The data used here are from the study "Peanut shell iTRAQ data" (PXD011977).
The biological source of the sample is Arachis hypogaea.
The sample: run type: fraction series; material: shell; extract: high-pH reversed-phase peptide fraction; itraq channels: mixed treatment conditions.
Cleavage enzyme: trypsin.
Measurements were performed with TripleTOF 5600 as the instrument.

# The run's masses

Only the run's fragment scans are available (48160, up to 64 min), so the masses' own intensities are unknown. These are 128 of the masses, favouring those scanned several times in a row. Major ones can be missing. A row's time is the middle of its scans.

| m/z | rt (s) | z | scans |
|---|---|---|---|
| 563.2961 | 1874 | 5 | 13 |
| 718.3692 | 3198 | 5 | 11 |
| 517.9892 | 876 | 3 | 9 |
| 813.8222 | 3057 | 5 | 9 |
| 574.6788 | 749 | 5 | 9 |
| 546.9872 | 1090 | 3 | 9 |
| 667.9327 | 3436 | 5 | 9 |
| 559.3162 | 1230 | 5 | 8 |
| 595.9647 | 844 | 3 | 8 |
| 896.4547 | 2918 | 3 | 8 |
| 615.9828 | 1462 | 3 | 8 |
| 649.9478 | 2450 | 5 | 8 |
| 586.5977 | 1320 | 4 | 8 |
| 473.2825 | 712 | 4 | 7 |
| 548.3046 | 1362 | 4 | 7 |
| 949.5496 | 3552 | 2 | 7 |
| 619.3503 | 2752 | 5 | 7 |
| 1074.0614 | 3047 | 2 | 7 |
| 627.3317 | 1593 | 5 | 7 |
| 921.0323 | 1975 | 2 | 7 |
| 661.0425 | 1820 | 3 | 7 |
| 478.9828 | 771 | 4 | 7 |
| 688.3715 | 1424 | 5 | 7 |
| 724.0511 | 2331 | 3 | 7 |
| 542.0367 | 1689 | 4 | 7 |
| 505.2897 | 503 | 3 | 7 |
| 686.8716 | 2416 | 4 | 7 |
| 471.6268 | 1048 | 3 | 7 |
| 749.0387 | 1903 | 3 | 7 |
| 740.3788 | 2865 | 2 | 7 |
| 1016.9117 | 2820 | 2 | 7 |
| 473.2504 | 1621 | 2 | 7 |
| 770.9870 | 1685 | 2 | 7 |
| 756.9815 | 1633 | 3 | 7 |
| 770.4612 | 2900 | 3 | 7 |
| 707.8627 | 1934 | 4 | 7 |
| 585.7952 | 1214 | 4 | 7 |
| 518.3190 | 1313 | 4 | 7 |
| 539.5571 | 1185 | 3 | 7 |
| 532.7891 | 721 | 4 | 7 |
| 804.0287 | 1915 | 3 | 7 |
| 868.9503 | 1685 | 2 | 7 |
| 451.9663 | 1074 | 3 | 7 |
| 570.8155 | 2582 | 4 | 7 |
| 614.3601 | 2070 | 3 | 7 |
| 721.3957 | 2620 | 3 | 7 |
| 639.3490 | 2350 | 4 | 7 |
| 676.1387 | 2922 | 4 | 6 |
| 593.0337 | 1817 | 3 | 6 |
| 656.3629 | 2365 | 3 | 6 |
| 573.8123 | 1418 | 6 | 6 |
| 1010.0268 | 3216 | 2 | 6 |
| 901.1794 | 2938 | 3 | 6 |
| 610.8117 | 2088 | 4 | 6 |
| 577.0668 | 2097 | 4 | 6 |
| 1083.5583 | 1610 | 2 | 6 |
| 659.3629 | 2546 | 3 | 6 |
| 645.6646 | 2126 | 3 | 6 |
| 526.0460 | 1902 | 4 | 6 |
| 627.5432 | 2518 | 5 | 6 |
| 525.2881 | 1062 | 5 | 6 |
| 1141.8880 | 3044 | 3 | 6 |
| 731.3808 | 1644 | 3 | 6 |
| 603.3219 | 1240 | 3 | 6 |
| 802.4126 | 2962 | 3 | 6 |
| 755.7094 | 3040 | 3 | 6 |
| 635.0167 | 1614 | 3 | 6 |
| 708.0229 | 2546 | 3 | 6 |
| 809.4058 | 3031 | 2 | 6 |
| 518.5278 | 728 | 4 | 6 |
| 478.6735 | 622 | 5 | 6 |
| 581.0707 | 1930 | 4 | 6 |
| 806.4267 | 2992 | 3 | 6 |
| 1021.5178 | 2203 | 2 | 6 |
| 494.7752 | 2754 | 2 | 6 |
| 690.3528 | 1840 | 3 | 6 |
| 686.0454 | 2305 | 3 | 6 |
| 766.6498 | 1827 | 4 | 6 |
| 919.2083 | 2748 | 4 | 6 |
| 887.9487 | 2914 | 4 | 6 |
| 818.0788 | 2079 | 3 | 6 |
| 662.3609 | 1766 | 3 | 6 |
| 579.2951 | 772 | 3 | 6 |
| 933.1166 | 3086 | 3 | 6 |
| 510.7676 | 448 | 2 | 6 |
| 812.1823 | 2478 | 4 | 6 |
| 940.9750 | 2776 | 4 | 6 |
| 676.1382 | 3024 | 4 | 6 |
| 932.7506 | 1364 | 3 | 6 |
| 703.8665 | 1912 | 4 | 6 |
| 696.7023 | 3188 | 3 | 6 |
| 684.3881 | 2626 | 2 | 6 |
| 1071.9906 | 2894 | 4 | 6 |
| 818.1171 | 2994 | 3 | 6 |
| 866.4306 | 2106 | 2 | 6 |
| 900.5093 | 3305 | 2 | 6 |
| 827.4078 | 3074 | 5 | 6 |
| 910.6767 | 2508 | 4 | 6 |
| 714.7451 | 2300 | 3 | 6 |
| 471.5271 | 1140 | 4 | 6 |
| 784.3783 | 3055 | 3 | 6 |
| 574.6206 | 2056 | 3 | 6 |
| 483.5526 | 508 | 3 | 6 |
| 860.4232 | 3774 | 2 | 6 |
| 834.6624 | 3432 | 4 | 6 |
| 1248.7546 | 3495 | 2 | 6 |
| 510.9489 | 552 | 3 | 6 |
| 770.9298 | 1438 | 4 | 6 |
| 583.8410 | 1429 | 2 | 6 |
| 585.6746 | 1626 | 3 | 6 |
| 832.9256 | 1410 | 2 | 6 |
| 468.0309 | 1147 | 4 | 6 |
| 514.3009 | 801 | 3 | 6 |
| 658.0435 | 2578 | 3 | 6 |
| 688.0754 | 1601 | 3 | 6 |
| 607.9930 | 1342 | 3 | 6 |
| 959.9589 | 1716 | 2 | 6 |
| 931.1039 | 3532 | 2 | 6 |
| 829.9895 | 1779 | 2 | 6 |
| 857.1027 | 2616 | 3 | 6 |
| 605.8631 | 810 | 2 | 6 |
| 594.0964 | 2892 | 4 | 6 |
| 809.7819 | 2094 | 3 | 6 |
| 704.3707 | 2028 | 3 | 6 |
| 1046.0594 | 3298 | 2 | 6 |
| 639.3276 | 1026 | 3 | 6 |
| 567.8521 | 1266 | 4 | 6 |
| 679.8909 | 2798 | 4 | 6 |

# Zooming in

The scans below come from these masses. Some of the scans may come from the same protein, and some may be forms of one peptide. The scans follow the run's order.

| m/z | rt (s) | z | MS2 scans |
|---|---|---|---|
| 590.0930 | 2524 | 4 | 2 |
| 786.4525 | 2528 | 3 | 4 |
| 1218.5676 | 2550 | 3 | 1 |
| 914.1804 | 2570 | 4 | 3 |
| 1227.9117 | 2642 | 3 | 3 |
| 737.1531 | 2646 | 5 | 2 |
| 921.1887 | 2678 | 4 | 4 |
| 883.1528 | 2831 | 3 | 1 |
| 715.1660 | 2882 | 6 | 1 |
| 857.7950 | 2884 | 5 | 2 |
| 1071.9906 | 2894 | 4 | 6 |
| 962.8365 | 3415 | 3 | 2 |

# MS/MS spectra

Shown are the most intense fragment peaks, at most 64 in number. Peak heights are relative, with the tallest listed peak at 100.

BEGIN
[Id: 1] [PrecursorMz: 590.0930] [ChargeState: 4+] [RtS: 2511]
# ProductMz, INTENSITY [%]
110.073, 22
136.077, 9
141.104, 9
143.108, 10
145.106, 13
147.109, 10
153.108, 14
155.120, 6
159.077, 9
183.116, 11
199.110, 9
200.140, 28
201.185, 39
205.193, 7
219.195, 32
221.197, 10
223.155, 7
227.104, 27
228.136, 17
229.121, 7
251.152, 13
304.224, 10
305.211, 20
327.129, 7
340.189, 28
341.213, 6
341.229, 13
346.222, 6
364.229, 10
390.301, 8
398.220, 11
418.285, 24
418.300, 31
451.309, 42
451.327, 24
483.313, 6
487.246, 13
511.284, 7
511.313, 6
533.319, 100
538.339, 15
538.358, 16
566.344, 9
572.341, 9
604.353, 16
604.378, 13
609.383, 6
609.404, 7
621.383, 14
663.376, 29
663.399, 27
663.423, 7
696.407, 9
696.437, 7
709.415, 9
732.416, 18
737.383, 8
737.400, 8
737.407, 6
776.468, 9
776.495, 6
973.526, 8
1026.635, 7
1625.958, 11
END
First choice: (itraq8)-LDAQPELFIHIIPDK(itraq8)
ID confidence: 0.99
Protein: Histidine kinase/HSP90-like ATPase domain-containing protein (Ahy_B01g052015, A0A445AND8)
Labelled peaks: 110.07 Imm-H, 305.21 intact tag, 340.19 int(PEL), 390.30 a_1, 398.22 int(FIH), 418.30 b_1, 451.33 y_1, 533.32 b_2, 566.34 y_2, 604.35 b_3, 663.40 y_3, 732.42 b_4, 737.40 int(PELFIH), 776.50 y_4, 1026.64 y_6, 1625.96 y_11

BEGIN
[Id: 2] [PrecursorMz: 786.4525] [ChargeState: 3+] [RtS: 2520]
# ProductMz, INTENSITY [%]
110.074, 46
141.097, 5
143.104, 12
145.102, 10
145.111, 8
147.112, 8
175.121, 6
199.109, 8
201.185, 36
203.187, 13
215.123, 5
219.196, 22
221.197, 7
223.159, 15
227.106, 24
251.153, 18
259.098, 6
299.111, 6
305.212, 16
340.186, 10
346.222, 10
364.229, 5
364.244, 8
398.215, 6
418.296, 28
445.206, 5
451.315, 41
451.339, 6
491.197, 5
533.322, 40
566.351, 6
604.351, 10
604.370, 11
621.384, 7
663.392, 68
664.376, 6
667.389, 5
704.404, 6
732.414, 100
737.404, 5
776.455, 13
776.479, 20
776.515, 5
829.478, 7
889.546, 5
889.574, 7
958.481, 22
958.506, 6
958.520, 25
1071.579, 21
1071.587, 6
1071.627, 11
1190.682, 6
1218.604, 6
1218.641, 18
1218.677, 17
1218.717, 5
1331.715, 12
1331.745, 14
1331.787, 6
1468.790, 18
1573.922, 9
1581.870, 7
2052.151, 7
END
The same neutral mass as scan 1, at another charge and at about the same time. Shared peaks include scan 1's b_1, b_2, b_4, y_1, y_2, y_3 and y_4.
First choice: (itraq8)-LDAQPELFIHIIPDK(itraq8)
ID confidence: 0.99
Protein: Histidine kinase/HSP90-like ATPase domain-containing protein (Ahy_B01g052015, A0A445AND8)
Labelled peaks: 110.07 Imm-H, 305.21 intact tag, 340.19 int(PEL), 398.22 int(FIH), 418.30 b_1, 451.32 y_1, 533.32 b_2, 566.35 y_2, 604.37 b_3, 663.39 y_3, 732.41 b_4, 776.48 y_4, 829.48 b_5, 889.57 y_5, 958.52 b_6, 1071.59 b_7, 1218.68 b_8, 1331.75 b_9, 1468.79 b_10, 1581.87 b_11

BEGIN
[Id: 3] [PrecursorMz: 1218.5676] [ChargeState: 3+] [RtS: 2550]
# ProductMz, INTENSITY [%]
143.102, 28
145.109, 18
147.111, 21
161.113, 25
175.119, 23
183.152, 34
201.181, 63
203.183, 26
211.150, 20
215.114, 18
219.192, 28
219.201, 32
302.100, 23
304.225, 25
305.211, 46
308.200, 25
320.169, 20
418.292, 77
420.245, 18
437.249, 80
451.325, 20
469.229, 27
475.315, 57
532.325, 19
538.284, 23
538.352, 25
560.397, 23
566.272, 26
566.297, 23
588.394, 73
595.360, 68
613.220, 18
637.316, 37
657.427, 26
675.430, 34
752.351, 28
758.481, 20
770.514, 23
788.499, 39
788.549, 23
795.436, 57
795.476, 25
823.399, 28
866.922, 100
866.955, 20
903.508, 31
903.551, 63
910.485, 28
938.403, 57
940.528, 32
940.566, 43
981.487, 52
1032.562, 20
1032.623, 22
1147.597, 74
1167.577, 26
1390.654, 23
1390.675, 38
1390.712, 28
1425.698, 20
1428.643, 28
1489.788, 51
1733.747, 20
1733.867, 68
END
First choice: (itraq8)-LGLSIDEDAGDVDADMPPLEEADADAEGSK(itraq8)
ID confidence: 0.99
Protein: a variant or close relative of Histidine kinase/HSP90-like ATPase domain-containing protein (Ahy_B01g052015, A0A445AND8)
Labelled peaks: 305.21 intact tag, 418.29 b_1, 451.33 y_1, 469.23 int(PLEE), 475.32 b_2, 538.35 y_2, 560.40 a_3, 588.39 b_3, 595.36 y_3, 637.32 int(PPLEEA), 657.43 b_4-H2O, 675.43 b_4, 770.51 b_5-H2O, 788.50 b_5, 795.44 y_5, 866.92 y_14^2, 903.55 b_6, 910.49 y_6, 1032.56 b_7, 1147.60 b_8, 1167.58 y_9, 1390.71 b_11, 1489.79 b_12

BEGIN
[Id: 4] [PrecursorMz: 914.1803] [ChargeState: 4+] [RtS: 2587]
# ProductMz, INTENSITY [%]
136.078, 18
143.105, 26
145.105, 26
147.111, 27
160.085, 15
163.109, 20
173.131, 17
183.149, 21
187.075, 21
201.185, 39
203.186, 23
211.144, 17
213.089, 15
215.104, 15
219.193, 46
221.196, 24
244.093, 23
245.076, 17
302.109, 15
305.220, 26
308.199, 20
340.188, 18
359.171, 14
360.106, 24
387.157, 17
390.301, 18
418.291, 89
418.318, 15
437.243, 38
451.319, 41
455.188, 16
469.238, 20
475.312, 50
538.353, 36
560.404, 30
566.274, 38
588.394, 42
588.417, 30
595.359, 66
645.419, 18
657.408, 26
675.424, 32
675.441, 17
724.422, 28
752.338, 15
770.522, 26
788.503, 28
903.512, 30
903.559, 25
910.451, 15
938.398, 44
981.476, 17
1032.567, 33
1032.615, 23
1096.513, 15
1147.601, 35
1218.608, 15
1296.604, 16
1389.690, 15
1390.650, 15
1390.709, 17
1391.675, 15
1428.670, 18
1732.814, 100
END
The same neutral mass as scan 3, in a different charge state. Shared peaks include that scan's b_5, b_6, b_7, b_8, b_11, y_1, y_2 and y_3.
First choice: (itraq8)-LGLSIDEDAGDVDADMPPLEEADADAEGSK(itraq8)
ID confidence: 0.90
Protein: a variant or close relative of Histidine kinase/HSP90-like ATPase domain-containing protein (Ahy_B01g052015, A0A445AND8)
Labelled peaks: 244.09 int(DAG), 390.30 a_1, 418.29 b_1, 451.32 y_1, 475.31 b_2, 538.35 y_2, 560.40 a_3, 566.27 int(PPLEE), 588.39 b_3, 595.36 y_3, 657.41 b_4-H2O, 675.44 b_4, 724.42 y_4, 770.52 b_5-H2O, 788.50 b_5, 903.56 b_6, 1032.57 b_7, 1147.60 b_8, 1296.60 y_10, 1390.71 b_11, 1732.81 y_14

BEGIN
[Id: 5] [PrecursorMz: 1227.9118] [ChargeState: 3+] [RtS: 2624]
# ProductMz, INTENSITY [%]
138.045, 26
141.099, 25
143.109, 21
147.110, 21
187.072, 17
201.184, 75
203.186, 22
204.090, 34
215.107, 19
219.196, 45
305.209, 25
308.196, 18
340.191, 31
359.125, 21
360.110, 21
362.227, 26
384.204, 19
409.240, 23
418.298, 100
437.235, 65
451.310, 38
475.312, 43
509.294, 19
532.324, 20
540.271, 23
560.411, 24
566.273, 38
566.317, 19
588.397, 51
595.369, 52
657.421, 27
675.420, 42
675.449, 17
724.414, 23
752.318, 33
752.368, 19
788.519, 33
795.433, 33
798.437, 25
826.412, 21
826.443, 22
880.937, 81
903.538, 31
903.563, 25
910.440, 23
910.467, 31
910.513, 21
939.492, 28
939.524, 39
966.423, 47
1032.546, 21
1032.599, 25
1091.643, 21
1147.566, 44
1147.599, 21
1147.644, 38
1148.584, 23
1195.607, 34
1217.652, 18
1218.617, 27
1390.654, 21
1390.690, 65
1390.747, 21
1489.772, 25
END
First choice: (itraq8)-LGLSIDEDAGDVDADMPPLEEADVDAEGSK(itraq8)
ID confidence: 0.99
Protein: Histidine kinase/HSP90-like ATPase domain-containing protein (Ahy_B01g052015, A0A445AND8)
Labelled peaks: 305.21 intact tag, 308.20 int(PPL), 418.30 b_1, 437.24 int(PPLE), 451.31 y_1, 475.31 b_2, 560.41 a_3, 588.40 b_3, 595.37 y_3, 657.42 b_4-H2O, 675.42 b_4, 724.41 y_4, 788.52 b_5, 795.43 y_5, 880.94 y_14^2, 903.54 b_6, 910.47 y_6, 1032.60 b_7, 1147.60 b_8, 1195.61 y_9, 1390.69 b_11, 1489.77 b_12

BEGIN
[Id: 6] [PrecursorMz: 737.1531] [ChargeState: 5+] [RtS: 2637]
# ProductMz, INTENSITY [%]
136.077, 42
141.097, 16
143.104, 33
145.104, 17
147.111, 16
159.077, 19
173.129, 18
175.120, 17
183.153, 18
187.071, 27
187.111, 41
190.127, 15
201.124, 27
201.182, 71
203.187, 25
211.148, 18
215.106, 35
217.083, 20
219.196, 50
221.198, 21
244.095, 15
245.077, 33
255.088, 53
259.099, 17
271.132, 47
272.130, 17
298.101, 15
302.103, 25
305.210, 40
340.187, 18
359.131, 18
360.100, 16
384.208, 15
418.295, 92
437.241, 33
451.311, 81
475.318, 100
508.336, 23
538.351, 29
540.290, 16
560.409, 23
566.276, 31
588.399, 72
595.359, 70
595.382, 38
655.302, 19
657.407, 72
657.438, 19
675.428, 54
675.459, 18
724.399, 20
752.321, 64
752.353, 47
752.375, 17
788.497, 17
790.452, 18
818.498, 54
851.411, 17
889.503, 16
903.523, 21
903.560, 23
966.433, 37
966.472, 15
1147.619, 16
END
The same neutral mass as scan 5, in a different charge state and at about the same time. Recurring here: scan 5's b_1, b_2, b_3, b_4, b_8, y_1 and y_3.
First choice: (itraq8)-LGLSIDEDAGDVDADMPPLEEADVDAEGSK(itraq8)
ID confidence: 0.90
Protein: Histidine kinase/HSP90-like ATPase domain-containing protein (Ahy_B01g052015, A0A445AND8)
Labelled peaks: 244.10 int(DAG), 305.21 intact tag, 340.19 int(PLE), 418.30 b_1, 437.24 int(PPLE), 451.31 y_1, 475.32 b_2, 538.35 y_2, 560.41 a_3, 588.40 b_3, 595.38 y_3, 675.43 b_4, 903.56 b_6, 1147.62 b_8

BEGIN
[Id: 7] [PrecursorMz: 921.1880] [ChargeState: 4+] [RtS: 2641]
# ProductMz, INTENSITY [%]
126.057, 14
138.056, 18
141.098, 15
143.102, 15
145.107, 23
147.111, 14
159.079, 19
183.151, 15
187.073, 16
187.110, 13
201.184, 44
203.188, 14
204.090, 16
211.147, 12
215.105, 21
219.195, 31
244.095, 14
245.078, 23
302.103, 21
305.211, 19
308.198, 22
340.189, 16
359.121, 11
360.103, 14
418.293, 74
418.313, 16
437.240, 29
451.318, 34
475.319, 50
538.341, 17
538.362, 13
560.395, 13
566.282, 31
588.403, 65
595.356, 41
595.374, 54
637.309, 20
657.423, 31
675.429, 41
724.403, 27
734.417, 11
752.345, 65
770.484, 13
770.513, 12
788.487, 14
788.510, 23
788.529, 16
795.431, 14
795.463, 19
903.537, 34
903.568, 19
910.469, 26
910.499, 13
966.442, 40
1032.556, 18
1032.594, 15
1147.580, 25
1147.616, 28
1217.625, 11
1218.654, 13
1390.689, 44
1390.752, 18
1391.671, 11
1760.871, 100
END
The same neutral mass as scan 6, at another charge and at about the same time. Shared peaks include that scan's b_1, b_2, b_3, b_4, b_8, y_1, y_2 and y_3.
First choice: (itraq8)-LGLSIDEDAGDVDADMPPLEEADVDAEGSK(itraq8)
ID confidence: 0.99
Protein: Histidine kinase/HSP90-like ATPase domain-containing protein (Ahy_B01g052015, A0A445AND8)
Labelled peaks: 305.21 intact tag, 360.10 int(DED), 418.29 b_1, 451.32 y_1, 475.32 b_2, 538.34 y_2, 560.40 a_3, 566.28 int(PPLEE), 588.40 b_3, 595.37 y_3, 657.42 b_4-H2O, 675.43 b_4, 724.40 y_4, 770.51 b_5-H2O, 788.51 b_5, 795.46 y_5, 903.54 b_6, 910.47 y_6, 1032.59 b_7, 1147.62 b_8, 1218.65 b_9, 1390.69 b_11, 1760.87 y_14

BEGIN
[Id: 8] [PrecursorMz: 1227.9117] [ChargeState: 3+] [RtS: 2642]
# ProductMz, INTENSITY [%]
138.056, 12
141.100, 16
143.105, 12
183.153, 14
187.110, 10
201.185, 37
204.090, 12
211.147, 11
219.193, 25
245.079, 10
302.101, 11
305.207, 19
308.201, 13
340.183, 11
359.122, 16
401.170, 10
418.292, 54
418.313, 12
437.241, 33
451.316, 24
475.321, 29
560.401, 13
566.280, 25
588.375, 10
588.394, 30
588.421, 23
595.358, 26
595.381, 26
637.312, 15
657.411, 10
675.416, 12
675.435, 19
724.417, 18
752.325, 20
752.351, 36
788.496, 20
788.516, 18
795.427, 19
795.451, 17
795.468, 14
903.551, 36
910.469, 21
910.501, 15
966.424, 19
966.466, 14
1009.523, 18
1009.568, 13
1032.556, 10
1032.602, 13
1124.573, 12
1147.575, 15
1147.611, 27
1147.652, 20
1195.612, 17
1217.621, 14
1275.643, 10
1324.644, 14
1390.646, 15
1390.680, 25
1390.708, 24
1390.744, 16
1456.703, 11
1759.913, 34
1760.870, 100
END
Same precursor as scan 5 and at about the same time. Shared peaks include scan 5's b_8, b_11, y_1, y_3, y_4, y_5, y_6 and y_9.
First choice: (itraq8)-LGLSIDEDAGDVDADMPPLEEADVDAEGSK(itraq8)
ID confidence: 0.99
Protein: Histidine kinase/HSP90-like ATPase domain-containing protein (Ahy_B01g052015, A0A445AND8)
Labelled peaks: 245.08 int(DE), 359.12 int(DAGD), 401.17 int(DVDA), 418.29 b_1, 437.24 int(PPLE), 451.32 y_1, 475.32 b_2, 560.40 a_3, 566.28 int(PPLEE), 588.39 b_3, 595.38 y_3, 657.41 b_4-H2O, 675.44 b_4, 724.42 y_4, 788.52 b_5, 795.45 y_5, 903.55 b_6, 910.47 y_6, 1032.60 b_7, 1124.57 y_8, 1147.61 b_8, 1195.61 y_9, 1324.64 y_10, 1390.71 b_11, 1760.87 y_14

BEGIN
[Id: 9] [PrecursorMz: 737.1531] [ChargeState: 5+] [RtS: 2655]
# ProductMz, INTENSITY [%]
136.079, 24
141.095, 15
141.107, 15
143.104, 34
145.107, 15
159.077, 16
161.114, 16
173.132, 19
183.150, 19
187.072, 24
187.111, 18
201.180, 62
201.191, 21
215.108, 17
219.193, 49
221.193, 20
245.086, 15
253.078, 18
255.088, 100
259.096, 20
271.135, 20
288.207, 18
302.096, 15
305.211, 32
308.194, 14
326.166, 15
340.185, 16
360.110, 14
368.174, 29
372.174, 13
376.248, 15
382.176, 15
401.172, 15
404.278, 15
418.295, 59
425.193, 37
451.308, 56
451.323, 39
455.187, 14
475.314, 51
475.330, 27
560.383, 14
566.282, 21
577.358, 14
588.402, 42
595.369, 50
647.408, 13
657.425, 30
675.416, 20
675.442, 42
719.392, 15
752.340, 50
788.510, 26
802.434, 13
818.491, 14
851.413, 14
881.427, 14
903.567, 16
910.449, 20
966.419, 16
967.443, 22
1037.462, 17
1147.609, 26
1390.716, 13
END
The same precursor as scan 6 and at about the same time. Recurring here: that scan's b_1, b_2, b_3, b_4, b_8 and y_3.
First choice: (itraq8)-LGLSIDEDAGDVDADMPPLEEADVDAEGSK(itraq8)
ID confidence: 0.90
Protein: Histidine kinase/HSP90-like ATPase domain-containing protein (Ahy_B01g052015, A0A445AND8)
Labelled peaks: 302.10 int(DAD), 305.21 intact tag, 308.19 int(PPL), 340.19 int(PLE), 372.17 int(LEE), 418.30 b_1, 451.32 y_1, 475.31 b_2, 566.28 int(PPLEE), 577.36 y_3-H2O, 588.40 b_3, 595.37 y_3, 657.43 b_4-H2O, 675.44 b_4, 788.51 b_5, 1147.61 b_8, 1390.72 b_11

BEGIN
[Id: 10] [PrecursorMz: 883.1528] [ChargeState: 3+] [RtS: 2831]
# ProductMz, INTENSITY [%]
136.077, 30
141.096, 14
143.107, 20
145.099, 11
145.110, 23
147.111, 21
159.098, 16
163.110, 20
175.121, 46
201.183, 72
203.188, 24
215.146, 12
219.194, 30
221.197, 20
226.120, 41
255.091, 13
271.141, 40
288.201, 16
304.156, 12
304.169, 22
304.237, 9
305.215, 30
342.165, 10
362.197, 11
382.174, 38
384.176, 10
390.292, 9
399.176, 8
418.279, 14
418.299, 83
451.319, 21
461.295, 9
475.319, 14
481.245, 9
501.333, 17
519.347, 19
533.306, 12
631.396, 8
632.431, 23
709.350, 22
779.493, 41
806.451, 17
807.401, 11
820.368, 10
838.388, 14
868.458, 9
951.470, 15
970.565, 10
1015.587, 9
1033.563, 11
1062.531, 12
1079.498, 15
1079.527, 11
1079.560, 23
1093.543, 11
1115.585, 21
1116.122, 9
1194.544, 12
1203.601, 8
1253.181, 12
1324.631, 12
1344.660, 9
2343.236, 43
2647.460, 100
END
First choice: (itraq8)-ITLFLK(itraq8)EDQLEYLEER
ID confidence: 0.99
Protein: Histidine kinase/HSP90-like ATPase domain-containing protein (Ahy_B01g052015, A0A445AND8)
Labelled peaks: 136.08 Imm-Y, 175.12 y_1, 304.16 y_2, 390.29 a_1, 418.30 b_1, 501.33 b_2-H2O, 519.35 b_2, 632.43 b_3, 709.35 y_5, 779.49 b_4, 820.37 y_6-H2O, 838.39 y_6, 951.47 y_7, 1062.53 y_8-NH3, 1079.53 y_8, 1115.59 y_15^2, 1194.54 y_9, 2647.46 parent

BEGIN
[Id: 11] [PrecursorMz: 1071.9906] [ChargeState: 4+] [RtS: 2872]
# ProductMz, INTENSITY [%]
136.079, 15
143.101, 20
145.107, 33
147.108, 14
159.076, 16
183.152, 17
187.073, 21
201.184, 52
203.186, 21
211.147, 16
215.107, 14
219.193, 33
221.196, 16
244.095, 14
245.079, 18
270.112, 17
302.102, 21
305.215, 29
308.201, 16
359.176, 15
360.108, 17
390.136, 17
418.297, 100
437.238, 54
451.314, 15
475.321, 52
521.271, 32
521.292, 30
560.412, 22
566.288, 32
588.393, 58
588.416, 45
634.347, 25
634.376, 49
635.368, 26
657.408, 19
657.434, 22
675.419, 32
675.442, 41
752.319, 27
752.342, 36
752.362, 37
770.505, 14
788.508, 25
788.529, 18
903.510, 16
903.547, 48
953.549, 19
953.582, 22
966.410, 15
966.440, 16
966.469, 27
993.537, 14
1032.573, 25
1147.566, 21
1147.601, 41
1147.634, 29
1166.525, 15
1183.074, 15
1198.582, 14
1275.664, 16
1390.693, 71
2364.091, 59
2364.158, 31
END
Against scan 6, this peptide measures about 603.20 Da heavier. The peaks in common include scan 6's b_1, b_2, b_3, b_4, b_6 and b_8. Moved by the same mass: scan 6's y_3 to 1198.58 (y_8 here).
First choice: (itraq8)-LGLSIDEDAGDVDADMPPLEEADVDAEGSK(itraq8)MEEVD
ID confidence: 0.90
Protein: Histidine kinase/HSP90-like ATPase domain-containing protein (Ahy_B01g052015, A0A445AND8)
Labelled peaks: 215.11 y_2-H2O, 418.30 b_1, 437.24 int(PPLE), 475.32 b_2, 560.41 a_3, 588.39 b_3, 657.43 b_4-H2O, 675.44 b_4, 770.51 b_5-H2O, 788.53 b_5, 903.55 b_6, 1032.57 b_7, 1147.60 b_8, 1198.58 y_8, 1275.66 b_10, 1390.69 b_11, 2364.09 y_19

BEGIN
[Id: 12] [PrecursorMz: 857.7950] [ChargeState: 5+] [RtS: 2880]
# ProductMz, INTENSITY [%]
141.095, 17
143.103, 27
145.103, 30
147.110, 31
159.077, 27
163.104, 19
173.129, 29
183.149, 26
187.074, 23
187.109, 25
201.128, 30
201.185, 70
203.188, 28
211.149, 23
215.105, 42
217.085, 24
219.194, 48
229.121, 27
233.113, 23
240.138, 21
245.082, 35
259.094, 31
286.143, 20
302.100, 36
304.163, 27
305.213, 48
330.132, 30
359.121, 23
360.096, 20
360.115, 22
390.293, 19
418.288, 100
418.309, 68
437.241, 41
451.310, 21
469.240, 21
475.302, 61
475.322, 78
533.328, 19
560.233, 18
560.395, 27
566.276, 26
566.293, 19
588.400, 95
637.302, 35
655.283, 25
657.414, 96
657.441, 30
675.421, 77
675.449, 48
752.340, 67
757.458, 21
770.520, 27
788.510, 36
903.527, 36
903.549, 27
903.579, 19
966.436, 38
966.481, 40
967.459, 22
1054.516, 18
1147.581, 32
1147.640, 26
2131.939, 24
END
Same neutral mass as scan 11, in a different charge state and at about the same time. Recurring here: scan 11's b_2, b_3 and b_6.
First choice: (itraq8)-LGLSIDEDAGDVDADMPPLEEADVDAEGSK(itraq8)MEEVD
ID confidence: 0.60
Protein: Histidine kinase/HSP90-like ATPase domain-containing protein (Ahy_B01g052015, A0A445AND8), if the peptide is right
Labelled peaks: 215.11 y_2-H2O, 233.11 y_2, 302.10 int(DAD), 305.21 intact tag, 330.13 int(DVD), 359.12 int(DAGD), 437.24 int(PPLE), 475.32 b_2, 566.28 int(PPLEE), 588.40 b_3, 657.41 b_4-H2O, 675.42 b_4, 770.52 b_5-H2O, 788.51 b_5, 903.55 b_6

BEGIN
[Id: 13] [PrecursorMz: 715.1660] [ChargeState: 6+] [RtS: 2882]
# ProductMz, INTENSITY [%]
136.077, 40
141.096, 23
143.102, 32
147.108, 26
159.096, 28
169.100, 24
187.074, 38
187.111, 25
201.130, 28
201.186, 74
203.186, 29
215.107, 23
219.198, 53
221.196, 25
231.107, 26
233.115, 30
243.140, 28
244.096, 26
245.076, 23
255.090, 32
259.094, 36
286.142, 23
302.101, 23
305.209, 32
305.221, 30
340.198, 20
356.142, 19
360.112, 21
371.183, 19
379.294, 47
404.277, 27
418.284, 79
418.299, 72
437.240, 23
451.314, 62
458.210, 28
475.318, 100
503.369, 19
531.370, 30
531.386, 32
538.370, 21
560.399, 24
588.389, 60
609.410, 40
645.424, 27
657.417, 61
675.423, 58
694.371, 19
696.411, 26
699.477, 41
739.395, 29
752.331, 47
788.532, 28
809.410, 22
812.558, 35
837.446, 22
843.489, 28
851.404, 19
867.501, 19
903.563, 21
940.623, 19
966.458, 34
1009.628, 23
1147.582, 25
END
First choice: (itraq8)-LGLSIDEDAGDVDADMPPLEEADVDAEGSK(itraq8)MEEVD at M+1
ID confidence: 0.60
Protein: Histidine kinase/HSP90-like ATPase domain-containing protein (Ahy_B01g052015, A0A445AND8), if the peptide is right
Labelled peaks: 215.11 y_2-H2O, 233.12 y_2, 418.30 b_1, 475.32 b_2, 560.40 a_3, 657.42 b_4-H2O, 675.42 b_4, 788.53 b_5, 903.56 b_6

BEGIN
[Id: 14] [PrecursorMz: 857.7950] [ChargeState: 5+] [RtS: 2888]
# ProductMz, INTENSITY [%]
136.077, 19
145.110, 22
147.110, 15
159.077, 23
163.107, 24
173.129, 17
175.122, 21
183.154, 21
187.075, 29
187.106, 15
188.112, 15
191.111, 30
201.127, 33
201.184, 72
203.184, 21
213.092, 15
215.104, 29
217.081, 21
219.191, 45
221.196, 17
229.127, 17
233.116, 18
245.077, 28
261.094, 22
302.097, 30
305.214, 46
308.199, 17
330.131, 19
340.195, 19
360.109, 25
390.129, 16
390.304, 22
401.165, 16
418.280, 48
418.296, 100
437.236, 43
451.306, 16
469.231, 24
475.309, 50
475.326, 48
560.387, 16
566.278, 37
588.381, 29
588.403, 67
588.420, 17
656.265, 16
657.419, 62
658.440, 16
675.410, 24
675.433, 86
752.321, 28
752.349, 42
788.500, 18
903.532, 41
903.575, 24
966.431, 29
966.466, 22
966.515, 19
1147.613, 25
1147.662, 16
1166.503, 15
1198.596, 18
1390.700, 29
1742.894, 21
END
The same neutral mass as scan 11, at another charge and at about the same time. Recurring here: scan 11's b_1, b_3, b_4, b_8, b_11 and y_8.
First choice: (itraq8)-LGLSIDEDAGDVDADMPPLEEADVDAEGSK(itraq8)MEEVD
ID confidence: 0.90
Protein: Histidine kinase/HSP90-like ATPase domain-containing protein (Ahy_B01g052015, A0A445AND8)
Labelled peaks: 215.10 y_2-H2O, 233.12 y_2, 302.10 int(DAD), 305.21 intact tag, 308.20 int(PPL), 330.13 int(DVD), 390.13 int(MEE), 390.30 a_1, 401.17 int(DVDA), 418.30 b_1, 437.24 int(PPLE), 469.23 int(PLEE), 566.28 int(PPLEE), 588.40 b_3, 657.42 b_4-H2O, 675.43 b_4, 1147.61 b_8, 1198.60 y_8, 1390.70 b_11

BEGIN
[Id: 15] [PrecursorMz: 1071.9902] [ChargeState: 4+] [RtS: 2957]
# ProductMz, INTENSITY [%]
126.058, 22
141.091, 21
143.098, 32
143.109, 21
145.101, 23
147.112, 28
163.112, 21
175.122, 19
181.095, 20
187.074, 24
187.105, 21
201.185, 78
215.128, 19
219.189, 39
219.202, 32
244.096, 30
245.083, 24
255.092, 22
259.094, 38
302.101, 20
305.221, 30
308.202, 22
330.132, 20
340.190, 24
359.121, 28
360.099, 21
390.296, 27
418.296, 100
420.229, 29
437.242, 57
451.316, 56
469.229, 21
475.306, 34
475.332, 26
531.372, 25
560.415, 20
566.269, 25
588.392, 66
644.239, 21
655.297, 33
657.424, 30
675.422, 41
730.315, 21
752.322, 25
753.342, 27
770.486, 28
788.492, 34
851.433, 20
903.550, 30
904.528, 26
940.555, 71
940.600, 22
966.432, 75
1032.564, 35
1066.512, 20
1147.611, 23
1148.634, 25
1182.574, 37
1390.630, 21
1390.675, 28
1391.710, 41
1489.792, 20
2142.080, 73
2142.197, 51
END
The same precursor as scan 11. Shared peaks include that scan's b_1, b_3, b_6, b_8 and b_11.
First choice: (itraq8)-LGLSIDEDAGDVDADMPPLEEADVDAEGSK(itraq8)MEEVD
ID confidence: 0.60
Protein: Histidine kinase/HSP90-like ATPase domain-containing protein (Ahy_B01g052015, A0A445AND8), if the peptide is right
Labelled peaks: 359.12 int(DAGD), 390.30 a_1, 418.30 b_1, 437.24 int(PPLE), 469.23 int(PLEE), 560.42 a_3, 588.39 b_3, 655.30 int(PLEEAD), 657.42 b_4-H2O, 675.42 b_4, 903.55 b_6, 1147.61 b_8, 1182.57 y_19^2, 1390.68 b_11, 1489.79 b_12

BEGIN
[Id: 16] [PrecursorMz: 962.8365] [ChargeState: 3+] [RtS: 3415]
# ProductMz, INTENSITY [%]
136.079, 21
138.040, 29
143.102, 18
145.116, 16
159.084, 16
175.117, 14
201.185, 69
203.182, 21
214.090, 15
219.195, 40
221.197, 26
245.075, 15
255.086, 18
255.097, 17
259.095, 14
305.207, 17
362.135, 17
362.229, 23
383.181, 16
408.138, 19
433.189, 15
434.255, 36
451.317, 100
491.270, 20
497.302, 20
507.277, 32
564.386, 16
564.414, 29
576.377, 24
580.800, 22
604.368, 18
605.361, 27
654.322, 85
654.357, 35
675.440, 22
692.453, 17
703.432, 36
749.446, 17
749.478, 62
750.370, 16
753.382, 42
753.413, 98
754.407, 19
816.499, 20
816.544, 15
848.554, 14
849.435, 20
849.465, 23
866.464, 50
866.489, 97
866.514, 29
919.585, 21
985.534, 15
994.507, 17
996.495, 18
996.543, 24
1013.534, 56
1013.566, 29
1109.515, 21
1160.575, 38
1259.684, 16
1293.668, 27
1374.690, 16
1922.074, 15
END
First choice: (itraq8)-GYEVLFM(ox)VDAIDEYAVGQLK(itraq8) at M+2
ID confidence: 0.98
Protein: Histidine kinase/HSP90-like ATPase domain-containing protein (Ahy_B01g052015, A0A445AND8)
Labelled peaks: 136.08 Imm-Y, 362.14 int(M(ox)VD), 362.23 b_1, 408.14 int(DEY), 451.32 y_1, 497.30 a_2, 507.28 b_2-H2O, 675.44 y_3-NH3, 692.45 y_3, 749.48 y_4, 753.41 b_4, 848.55 y_5, 866.49 b_5, 919.59 y_6, 1013.57 b_6, 1160.58 b_7, 1259.68 b_8, 1374.69 b_9

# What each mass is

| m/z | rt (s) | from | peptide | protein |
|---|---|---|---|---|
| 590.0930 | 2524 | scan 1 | (itraq8)-LDAQPELFIHIIPDK(itraq8) | Histidine kinase/HSP90-like ATPase domain-containing protein (A0A445AND8) |
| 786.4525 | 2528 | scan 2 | (itraq8)-LDAQPELFIHIIPDK(itraq8) | Histidine kinase/HSP90-like ATPase domain-containing protein (A0A445AND8) |
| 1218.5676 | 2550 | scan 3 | (itraq8)-LGLSIDEDAGDVDADMPPLEEADADAEGSK(itraq8) | a variant or close relative of Histidine kinase/HSP90-like ATPase domain-containing protein (A0A445AND8) |
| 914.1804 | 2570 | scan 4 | (itraq8)-LGLSIDEDAGDVDADMPPLEEADADAEGSK(itraq8) | a variant or close relative of Histidine kinase/HSP90-like ATPase domain-containing protein (A0A445AND8) |
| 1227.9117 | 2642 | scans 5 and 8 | (itraq8)-LGLSIDEDAGDVDADMPPLEEADVDAEGSK(itraq8) | Histidine kinase/HSP90-like ATPase domain-containing protein (A0A445AND8) |
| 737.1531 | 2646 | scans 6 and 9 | (itraq8)-LGLSIDEDAGDVDADMPPLEEADVDAEGSK(itraq8) | Histidine kinase/HSP90-like ATPase domain-containing protein (A0A445AND8) |
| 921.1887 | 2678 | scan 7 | (itraq8)-LGLSIDEDAGDVDADMPPLEEADVDAEGSK(itraq8) | Histidine kinase/HSP90-like ATPase domain-containing protein (A0A445AND8) |
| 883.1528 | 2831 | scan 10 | (itraq8)-ITLFLK(itraq8)EDQLEYLEER | Histidine kinase/HSP90-like ATPase domain-containing protein (A0A445AND8) |
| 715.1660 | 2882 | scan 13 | (itraq8)-LGLSIDEDAGDVDADMPPLEEADVDAEGSK(itraq8)MEEVD at M+1 (uncertain) | Histidine kinase/HSP90-like ATPase domain-containing protein (A0A445AND8), if the peptide is right |
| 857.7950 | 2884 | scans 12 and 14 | (itraq8)-LGLSIDEDAGDVDADMPPLEEADVDAEGSK(itraq8)MEEVD | Histidine kinase/HSP90-like ATPase domain-containing protein (A0A445AND8) |
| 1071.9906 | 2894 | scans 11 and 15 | (itraq8)-LGLSIDEDAGDVDADMPPLEEADVDAEGSK(itraq8)MEEVD | Histidine kinase/HSP90-like ATPase domain-containing protein (A0A445AND8) |
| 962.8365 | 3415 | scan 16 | (itraq8)-GYEVLFM(ox)VDAIDEYAVGQLK(itraq8) at M+2 | Histidine kinase/HSP90-like ATPase domain-containing protein (A0A445AND8) |

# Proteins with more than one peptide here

- Scans 1, 2, 3, 4, 5, 6, 7, 8, 9, 10, 11, 14 and 16: 6 peptides of Histidine kinase/HSP90-like ATPase domain-containing protein (Ahy_B01g052015, A0A445AND8) or of its close relatives. Scans 12, 13 and 15 may belong here too.